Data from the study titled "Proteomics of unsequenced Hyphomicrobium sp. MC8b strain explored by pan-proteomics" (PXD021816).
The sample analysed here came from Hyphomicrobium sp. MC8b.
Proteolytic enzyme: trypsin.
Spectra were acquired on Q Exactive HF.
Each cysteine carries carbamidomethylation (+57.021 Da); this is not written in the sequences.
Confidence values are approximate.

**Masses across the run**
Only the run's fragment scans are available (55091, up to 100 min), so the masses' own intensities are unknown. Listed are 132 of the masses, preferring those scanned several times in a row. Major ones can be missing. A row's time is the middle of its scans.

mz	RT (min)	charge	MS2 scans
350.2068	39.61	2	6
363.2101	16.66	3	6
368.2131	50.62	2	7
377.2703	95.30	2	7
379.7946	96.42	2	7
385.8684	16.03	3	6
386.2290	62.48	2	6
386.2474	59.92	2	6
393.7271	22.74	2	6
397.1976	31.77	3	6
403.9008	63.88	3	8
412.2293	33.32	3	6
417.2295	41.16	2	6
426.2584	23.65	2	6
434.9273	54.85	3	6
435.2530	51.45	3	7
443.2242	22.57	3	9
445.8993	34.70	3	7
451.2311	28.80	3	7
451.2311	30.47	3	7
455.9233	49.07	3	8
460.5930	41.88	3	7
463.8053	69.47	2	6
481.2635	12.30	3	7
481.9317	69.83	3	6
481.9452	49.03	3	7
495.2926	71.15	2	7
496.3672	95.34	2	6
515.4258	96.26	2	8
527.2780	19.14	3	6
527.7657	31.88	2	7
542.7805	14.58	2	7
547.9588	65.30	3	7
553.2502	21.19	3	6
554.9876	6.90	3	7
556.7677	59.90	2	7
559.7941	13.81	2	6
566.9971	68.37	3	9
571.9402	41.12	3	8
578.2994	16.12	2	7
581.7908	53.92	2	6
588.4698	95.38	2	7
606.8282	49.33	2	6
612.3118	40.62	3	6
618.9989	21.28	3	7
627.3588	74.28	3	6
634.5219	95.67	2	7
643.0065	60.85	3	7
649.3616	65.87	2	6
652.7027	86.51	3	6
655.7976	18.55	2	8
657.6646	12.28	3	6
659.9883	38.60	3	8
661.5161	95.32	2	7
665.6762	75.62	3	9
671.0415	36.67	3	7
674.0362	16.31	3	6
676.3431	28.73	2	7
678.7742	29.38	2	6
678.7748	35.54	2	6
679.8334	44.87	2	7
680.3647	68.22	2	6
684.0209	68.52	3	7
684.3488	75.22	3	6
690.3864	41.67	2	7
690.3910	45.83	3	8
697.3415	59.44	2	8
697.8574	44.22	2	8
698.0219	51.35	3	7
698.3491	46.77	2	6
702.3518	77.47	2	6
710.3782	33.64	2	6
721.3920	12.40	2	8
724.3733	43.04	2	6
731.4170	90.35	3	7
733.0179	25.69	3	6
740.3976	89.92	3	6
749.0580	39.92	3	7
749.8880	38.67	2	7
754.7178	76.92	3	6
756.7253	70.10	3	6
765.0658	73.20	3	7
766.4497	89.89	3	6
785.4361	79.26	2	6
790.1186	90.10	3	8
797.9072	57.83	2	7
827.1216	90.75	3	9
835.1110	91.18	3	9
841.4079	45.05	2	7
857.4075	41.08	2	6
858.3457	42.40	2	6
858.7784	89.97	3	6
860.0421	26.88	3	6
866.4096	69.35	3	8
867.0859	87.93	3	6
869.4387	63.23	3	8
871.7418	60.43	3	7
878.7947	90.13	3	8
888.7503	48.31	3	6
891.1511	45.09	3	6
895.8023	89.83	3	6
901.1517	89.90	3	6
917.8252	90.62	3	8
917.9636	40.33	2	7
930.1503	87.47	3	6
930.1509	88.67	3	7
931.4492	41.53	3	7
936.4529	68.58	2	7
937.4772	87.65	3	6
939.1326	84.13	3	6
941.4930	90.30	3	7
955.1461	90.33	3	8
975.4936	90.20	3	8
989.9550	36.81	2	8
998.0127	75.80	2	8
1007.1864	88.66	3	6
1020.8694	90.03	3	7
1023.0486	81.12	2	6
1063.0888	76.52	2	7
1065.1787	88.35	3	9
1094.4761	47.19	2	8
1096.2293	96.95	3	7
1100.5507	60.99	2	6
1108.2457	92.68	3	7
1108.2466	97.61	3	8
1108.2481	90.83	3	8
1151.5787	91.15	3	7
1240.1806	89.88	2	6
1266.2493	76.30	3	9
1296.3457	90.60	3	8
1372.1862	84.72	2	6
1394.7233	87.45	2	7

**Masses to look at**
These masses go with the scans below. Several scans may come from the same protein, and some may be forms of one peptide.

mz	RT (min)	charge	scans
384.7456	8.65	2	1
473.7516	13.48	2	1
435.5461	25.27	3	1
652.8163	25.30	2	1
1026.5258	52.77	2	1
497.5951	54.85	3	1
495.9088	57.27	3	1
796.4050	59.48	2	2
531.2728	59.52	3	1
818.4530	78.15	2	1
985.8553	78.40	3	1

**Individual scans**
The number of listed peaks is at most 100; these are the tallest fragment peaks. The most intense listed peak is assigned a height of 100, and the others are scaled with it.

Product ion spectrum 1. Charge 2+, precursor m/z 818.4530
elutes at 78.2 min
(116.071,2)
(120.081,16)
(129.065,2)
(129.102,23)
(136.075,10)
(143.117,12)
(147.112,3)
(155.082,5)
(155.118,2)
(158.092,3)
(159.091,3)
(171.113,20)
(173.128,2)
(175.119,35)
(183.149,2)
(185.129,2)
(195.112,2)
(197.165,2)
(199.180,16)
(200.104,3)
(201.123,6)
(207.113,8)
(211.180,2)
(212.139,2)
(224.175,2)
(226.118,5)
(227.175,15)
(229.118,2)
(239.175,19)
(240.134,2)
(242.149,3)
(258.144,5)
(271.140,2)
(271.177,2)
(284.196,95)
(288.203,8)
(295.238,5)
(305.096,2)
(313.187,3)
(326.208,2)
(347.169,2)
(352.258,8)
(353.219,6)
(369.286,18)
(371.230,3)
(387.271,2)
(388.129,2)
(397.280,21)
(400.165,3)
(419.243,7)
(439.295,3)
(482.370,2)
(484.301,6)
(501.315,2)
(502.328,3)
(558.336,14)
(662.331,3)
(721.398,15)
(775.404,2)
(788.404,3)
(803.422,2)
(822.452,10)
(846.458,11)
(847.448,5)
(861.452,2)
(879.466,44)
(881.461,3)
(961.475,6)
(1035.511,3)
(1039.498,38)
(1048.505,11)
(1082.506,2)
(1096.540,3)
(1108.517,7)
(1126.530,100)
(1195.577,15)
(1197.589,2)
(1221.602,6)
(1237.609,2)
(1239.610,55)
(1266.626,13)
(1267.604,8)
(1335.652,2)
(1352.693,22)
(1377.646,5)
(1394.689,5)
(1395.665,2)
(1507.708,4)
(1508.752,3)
Leading candidate: GLILLSCGTYGNVIR (0.90)
Peak identities: 136.075: Imm-Y; 143.117: a2; 158.092: y1-NH3; 171.113: b2; 173.128: LS-CO internal; 175.119: y1; 199.180: LI-CO internal; 201.123: LS internal; 227.175: LI internal; 271.140: GNV internal; 271.177: y2-NH3; 284.196: b3; 288.203: y2; 369.286: a4; 387.271: y3; 397.280: b4; 501.315: y4; 558.336: y5; 721.398: y6; 822.452: y7; 861.452: y8-H2O; 879.466: y8; 1039.498: y9; 1108.517: y10-H2O; 1126.530: y10; 1221.602: y11-H2O; 1239.610: y11; 1352.693: y12

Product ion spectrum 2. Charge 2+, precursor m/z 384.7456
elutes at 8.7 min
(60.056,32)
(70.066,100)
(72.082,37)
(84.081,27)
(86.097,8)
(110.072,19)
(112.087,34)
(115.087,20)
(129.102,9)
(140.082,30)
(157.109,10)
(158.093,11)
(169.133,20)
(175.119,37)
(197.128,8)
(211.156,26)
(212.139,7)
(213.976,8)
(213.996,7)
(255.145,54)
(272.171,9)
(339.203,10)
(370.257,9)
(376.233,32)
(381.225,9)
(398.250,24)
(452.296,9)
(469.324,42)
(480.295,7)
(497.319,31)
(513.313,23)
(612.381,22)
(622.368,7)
Leading candidate: RVAAVPR (0.99)
Peak identities: 70.066: Imm-P; 72.082: Imm-V; 112.087: Imm-R-NH3; 157.109: y1-H2O; 158.093: y1-NH3; 169.133: VP-CO internal; 175.119: y1; 197.128: VP internal; 255.145: y2-NH3; 272.171: y2; 339.203: AAVP internal; 370.257: a4; 376.233: prec-NH3++; 381.225: b4-NH3; 398.250: b4; 469.324: a5; 480.295: b5-NH3; 497.319: b5; 513.313: y5; 612.381: y6

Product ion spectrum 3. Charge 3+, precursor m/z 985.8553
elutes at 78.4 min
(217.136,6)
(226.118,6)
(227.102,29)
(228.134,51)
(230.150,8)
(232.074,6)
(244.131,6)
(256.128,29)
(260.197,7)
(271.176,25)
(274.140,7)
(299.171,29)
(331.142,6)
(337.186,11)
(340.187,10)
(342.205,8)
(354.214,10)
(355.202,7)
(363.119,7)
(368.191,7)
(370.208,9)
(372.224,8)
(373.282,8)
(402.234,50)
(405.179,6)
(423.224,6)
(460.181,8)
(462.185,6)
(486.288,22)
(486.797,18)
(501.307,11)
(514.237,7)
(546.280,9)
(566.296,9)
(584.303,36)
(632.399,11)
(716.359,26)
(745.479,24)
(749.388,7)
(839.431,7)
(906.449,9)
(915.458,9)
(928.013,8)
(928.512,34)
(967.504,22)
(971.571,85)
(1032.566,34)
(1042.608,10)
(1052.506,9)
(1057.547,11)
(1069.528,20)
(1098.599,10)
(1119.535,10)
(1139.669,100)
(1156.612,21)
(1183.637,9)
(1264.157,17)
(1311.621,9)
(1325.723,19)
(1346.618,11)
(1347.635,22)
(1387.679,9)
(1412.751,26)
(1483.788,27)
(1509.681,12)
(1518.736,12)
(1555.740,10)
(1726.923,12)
Leading candidate: unidentified

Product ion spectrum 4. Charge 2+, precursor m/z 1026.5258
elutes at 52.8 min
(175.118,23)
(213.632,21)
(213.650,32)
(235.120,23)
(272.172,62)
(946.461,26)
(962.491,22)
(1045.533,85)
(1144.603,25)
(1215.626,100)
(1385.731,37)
Leading candidate: YIDFGAGIAVVNTGHQHPR (0.90)
Peak identities: 175.118: y1; 235.120: HP internal; 272.172: y2; 946.461: y8; 1045.533: y9; 1144.603: y10; 1215.626: y11; 1385.731: y13

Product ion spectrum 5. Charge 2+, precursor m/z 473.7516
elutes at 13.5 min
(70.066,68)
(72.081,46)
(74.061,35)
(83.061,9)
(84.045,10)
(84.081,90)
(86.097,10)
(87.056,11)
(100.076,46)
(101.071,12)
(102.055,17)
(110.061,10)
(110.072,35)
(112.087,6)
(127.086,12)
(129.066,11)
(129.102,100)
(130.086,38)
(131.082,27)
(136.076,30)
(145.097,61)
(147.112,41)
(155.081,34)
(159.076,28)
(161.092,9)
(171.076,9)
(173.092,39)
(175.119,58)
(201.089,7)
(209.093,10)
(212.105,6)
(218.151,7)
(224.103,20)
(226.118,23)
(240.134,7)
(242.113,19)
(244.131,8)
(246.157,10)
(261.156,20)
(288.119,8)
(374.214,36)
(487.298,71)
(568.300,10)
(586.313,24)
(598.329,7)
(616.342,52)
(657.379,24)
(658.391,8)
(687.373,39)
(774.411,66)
Leading candidate: ATSAELQAR (0.99)
Peak identities: 74.061: Imm-T; 84.045: Imm-E-H2O; 86.097: Imm-L/I; 101.071: Imm-Q; 102.055: Imm-E; 112.087: Imm-R-NH3; 145.097: a2; 155.081: b2-H2O; 173.092: b2; 175.119: y1; 242.113: b3-H2O; 246.157: y2; 288.119: SAE internal; 374.214: y3; 487.298: y4; 598.329: y5-H2O; 616.342: y5; 687.373: y6; 774.411: y7

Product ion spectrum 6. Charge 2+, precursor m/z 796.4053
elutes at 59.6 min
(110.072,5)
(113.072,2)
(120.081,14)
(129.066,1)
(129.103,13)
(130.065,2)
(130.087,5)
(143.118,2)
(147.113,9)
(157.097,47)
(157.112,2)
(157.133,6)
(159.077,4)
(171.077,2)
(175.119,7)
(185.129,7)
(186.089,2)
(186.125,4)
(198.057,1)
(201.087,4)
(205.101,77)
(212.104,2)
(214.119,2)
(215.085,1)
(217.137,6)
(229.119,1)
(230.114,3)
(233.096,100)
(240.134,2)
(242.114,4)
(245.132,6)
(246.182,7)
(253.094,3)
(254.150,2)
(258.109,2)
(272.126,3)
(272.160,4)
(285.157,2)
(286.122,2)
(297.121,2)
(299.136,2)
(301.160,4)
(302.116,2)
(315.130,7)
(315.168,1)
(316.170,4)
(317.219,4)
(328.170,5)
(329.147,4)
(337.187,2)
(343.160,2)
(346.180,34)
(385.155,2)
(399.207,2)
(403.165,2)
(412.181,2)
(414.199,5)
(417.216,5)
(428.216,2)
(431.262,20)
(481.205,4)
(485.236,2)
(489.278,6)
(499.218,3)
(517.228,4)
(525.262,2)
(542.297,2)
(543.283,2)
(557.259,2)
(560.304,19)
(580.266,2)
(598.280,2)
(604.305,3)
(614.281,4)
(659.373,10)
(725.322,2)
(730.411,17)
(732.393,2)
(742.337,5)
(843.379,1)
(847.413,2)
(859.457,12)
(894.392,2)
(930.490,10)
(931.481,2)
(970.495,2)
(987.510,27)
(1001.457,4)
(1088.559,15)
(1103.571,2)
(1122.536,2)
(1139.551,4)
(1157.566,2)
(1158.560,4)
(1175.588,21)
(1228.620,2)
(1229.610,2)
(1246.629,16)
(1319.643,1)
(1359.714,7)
Leading candidate: TMLASTGAEAVENAVK (0.99)
Peak identities: 129.066: GA internal; 129.103: y1-H2O; 130.087: y1-NH3; 147.113: y1; 157.133: LA-CO internal; 159.077: AS internal; 185.129: LA internal; 186.089: NA internal; 201.087: AE internal; 205.101: a2; 212.104: TGA-H2O internal; 215.085: b2-H2O; 217.137: ML-CO internal; 229.119: VE internal; 230.114: TGA internal; 233.096: b2; 245.132: ML internal; 246.182: y2; 254.150: LAS-H2O internal; 258.109: GAE internal; 272.126: AEA internal; 272.160: LAS internal; 285.157: NAV internal; 297.121: ENA-H2O internal; 315.130: ENA internal; 316.170: MLA internal; 317.219: y3; 328.170: b3-H2O; 329.147: GAEA internal; 343.160: VEN internal; 346.180: b3; 399.207: b4-H2O; 414.199: AVEN internal; 417.216: b4; 431.262: y4; 542.297: y5-H2O; 543.283: y5-NH3; 560.304: y5; 659.373: y6; 730.411: y7; 859.457: y8; 930.490: y9; 987.510: y10; 1088.559: y11; 1158.560: y12-NH3; 1175.588: y12; 1228.620: y13-H2O; 1229.610: y13-NH3; 1246.629: y13; 1359.714: y14

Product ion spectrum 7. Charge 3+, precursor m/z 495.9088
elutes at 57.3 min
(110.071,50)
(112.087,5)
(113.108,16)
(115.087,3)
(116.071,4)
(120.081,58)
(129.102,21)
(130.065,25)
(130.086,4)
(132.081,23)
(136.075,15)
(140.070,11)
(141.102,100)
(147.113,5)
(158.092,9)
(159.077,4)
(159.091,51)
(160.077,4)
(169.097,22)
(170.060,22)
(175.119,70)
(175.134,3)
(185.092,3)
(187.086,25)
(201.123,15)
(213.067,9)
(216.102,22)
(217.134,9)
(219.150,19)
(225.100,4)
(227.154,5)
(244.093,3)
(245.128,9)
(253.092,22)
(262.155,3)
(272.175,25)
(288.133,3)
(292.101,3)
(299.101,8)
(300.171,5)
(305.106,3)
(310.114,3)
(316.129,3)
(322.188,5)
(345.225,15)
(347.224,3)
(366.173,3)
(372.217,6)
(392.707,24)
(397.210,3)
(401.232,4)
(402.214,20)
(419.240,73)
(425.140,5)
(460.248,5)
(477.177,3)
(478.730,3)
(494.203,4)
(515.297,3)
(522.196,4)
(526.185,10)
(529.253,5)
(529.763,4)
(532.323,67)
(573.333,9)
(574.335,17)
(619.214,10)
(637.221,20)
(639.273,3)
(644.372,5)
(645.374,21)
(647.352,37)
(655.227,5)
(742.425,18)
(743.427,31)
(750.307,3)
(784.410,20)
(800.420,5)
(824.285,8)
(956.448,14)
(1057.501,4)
Leading candidate: LWETGDHDIPFR (0.99)
Peak identities: 110.071: Imm-H; 112.087: Imm-R-NH3; 120.081: Imm-F; 158.092: y1-NH3; 159.077: TG internal; 159.091: Imm-W; 175.119: y1; 217.134: PF-CO internal; 225.100: DH-CO internal; 245.128: PF internal; 253.092: DH internal; 272.175: a2; 288.133: WE-CO internal; 300.171: b2; 310.114: GDH internal; 316.129: WE internal; 322.188: y2; 392.707: y6++; 401.232: y3-H2O; 402.214: y3-NH3; 419.240: y3; 425.140: GDHD internal; 478.730: y8++; 515.297: y4-NH3; 529.253: y9++; 532.323: y4; 647.352: y5; 784.410: y6; 956.448: y8; 1057.501: y9

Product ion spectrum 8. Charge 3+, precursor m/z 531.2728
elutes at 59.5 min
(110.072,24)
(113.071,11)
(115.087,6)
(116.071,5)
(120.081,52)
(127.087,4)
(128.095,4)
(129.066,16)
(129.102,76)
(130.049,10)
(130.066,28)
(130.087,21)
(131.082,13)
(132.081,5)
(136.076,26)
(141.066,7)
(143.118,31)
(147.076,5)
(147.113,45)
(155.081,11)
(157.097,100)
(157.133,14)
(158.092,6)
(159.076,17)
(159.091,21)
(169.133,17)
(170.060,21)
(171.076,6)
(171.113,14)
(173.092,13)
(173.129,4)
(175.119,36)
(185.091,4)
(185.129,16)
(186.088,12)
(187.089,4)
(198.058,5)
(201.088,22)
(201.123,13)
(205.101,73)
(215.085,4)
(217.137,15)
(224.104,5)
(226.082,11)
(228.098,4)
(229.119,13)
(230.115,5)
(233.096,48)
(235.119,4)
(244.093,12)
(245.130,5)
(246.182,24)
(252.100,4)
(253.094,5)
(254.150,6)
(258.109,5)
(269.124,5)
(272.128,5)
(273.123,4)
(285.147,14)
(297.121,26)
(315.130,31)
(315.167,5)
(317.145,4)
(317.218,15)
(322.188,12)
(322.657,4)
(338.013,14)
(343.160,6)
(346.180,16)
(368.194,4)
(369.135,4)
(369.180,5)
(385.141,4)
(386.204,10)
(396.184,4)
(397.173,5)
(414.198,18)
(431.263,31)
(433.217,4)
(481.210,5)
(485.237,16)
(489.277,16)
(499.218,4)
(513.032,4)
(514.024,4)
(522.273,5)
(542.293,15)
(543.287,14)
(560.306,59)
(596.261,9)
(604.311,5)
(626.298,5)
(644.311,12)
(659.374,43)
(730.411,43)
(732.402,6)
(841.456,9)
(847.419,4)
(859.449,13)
Same neutral mass as scan 6, at another charge and at about the same time. Recurring here: scan 6's y1, y2, y3, y4, y5, y6, y7 and y8.
Leading candidate: TMLASTGAEAVENAVK (0.99)
Peak identities: 129.102: y1-H2O; 130.087: y1-NH3; 147.113: y1; 205.101: a2; 215.085: b2-H2O; 230.115: TGA internal; 233.096: b2; 246.182: y2; 258.109: GAE internal; 297.121: ENA-H2O internal; 315.130: ENA internal; 317.145: ASTG internal; 317.218: y3; 343.160: VEN internal; 346.180: b3; 414.198: AVEN internal; 431.263: y4; 542.293: y5-H2O; 560.306: y5; 644.311: b7-H2O; 659.374: y6; 730.411: y7; 859.449: y8

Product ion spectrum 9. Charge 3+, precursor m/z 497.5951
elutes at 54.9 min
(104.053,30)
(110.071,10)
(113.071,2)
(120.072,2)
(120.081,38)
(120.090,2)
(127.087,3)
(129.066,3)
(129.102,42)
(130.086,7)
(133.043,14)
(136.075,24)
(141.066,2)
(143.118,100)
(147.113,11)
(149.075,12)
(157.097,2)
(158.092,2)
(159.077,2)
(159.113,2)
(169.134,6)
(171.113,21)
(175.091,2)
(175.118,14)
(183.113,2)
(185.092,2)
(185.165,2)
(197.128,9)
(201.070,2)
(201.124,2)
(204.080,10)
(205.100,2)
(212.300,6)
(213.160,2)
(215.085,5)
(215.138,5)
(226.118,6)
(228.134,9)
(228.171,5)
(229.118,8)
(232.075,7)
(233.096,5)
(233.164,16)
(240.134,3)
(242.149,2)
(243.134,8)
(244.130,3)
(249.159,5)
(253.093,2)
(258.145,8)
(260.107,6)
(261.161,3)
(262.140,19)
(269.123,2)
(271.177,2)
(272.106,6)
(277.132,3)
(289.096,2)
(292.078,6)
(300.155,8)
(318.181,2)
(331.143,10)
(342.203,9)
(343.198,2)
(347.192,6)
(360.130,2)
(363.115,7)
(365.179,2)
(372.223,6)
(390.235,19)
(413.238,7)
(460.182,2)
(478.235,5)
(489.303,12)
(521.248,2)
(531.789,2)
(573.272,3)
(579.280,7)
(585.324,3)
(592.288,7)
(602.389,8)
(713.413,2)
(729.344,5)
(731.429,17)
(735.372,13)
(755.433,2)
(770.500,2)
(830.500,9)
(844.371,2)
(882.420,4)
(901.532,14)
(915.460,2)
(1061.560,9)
Leading candidate: GLGAMCAVELVKDK (0.99)
Peak identities: 104.053: Imm-M; 129.102: y1-H2O; 130.086: y1-NH3; 133.043: Imm-C(cam); 143.118: a2; 147.113: y1; 171.113: b2; 228.134: b3; 242.149: LGA internal; 244.130: y2-H2O; 260.107: GAM internal; 262.140: y2; 300.155: AVE internal; 331.143: CAV internal; 342.203: VEL internal; 343.198: VKD internal; 363.115: AMC internal; 372.223: y3-H2O; 390.235: y3; 413.238: AVEL internal; 460.182: CAVE internal; 489.303: y4; 602.389: y5; 713.413: y6-H2O; 731.429: y6; 830.500: y7; 901.532: y8; 1061.560: y9

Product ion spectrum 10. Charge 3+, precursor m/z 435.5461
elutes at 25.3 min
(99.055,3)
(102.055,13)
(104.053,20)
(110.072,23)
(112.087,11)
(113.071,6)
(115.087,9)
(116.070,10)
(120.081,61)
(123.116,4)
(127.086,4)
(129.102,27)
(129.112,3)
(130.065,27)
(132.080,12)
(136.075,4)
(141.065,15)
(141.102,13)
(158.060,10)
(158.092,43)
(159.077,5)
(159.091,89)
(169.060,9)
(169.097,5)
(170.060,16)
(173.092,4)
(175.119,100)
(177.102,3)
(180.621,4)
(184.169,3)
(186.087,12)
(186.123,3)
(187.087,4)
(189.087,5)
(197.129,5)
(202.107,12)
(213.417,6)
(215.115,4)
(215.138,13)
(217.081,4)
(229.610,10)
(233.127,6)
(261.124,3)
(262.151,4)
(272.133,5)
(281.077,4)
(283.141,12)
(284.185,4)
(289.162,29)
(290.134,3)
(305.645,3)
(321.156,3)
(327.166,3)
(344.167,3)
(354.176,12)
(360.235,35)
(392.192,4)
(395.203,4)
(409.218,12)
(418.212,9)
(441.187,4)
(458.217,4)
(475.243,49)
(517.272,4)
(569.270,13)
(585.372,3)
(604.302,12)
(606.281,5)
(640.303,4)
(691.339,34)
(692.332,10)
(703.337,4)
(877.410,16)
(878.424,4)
Leading candidate: NAEIWSEDGKR (0.98)
Peak identities: 102.055: Imm-E; 112.087: Imm-R-NH3; 129.112: Imm-R; 158.092: a2; 159.091: Imm-W; 169.060: b2-NH3; 175.119: y1; 180.621: y3++; 186.087: b2; 360.235: y3; 604.302: y5; 691.339: y6; 877.410: y7

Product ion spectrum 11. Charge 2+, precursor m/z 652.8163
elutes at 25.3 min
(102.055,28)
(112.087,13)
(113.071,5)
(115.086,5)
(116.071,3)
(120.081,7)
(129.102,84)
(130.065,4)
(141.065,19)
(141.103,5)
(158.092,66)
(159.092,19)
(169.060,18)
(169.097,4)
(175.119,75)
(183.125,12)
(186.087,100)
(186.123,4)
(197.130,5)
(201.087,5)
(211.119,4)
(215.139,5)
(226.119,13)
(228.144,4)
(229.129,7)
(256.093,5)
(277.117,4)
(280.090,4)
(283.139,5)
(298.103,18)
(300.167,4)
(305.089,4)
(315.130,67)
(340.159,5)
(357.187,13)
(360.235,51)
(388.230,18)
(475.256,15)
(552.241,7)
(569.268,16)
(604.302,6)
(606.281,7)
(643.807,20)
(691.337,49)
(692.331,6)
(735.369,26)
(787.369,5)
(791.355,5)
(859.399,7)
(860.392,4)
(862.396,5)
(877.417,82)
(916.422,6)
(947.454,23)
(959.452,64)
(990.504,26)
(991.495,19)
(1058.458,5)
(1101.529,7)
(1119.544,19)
The same neutral mass as scan 10, at another charge and at about the same time. The peaks in common include that scan's b2, y1, y3, y5, y6 and y7.
Leading candidate: NAEIWSEDGKR (0.99)
Peak identities: 102.055: Imm-E; 112.087: Imm-R-NH3; 158.092: a2; 159.092: Imm-W; 169.060: b2-NH3; 175.119: y1; 186.087: b2; 186.123: GK internal; 201.087: AE internal; 298.103: b3-NH3; 315.130: b3; 360.235: y3; 604.302: y5; 643.807: prec-H2O++; 691.337: y6; 859.399: y7-H2O; 860.392: y7-NH3; 877.417: y7; 990.504: y8; 1101.529: y9-H2O; 1119.544: y9

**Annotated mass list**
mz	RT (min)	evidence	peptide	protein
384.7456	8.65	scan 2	RVAAVPR	4-aminobutyrate aminotransferase apoenzyme (A0A1I7NF60)
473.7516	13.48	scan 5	ATSAELQAR	a variant or close relative of 4-aminobutyrate aminotransferase apoenzyme (A0A1I7NF60)
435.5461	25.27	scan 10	NAEIWSEDGKR	4-aminobutyrate aminotransferase apoenzyme (A0A1I7NF60)
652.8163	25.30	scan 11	NAEIWSEDGKR	4-aminobutyrate aminotransferase apoenzyme (A0A1I7NF60)
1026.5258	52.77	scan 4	YIDFGAGIAVVNTGHQHPR	4-aminobutyrate aminotransferase apoenzyme (A0A1I7NF60)
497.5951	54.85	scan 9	GLGAMCAVELVKDK	4-aminobutyrate aminotransferase apoenzyme (A0A1I7NF60)
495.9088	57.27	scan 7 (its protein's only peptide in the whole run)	LWETGDHDIPFR	Glutamate--putrescine ligase (A0A1I7NF67) (rests on one peptide)
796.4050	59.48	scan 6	TMLASTGAEAVENAVK	4-aminobutyrate aminotransferase apoenzyme (A0A1I7NF60)
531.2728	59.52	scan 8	TMLASTGAEAVENAVK	4-aminobutyrate aminotransferase apoenzyme (A0A1I7NF60)
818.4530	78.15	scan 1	GLILLSCGTYGNVIR	a variant or close relative of 4-aminobutyrate aminotransferase apoenzyme (A0A1I7NF60)
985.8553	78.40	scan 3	unknown	-

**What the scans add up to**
- Scans 1, 2, 4, 5, 6, 8, 9, 10 and 11: 7 peptides of 4-aminobutyrate aminotransferase apoenzyme (SAMN04488557_1914, A0A1I7NF60, Hyphomicrobium facile) or of its close relatives.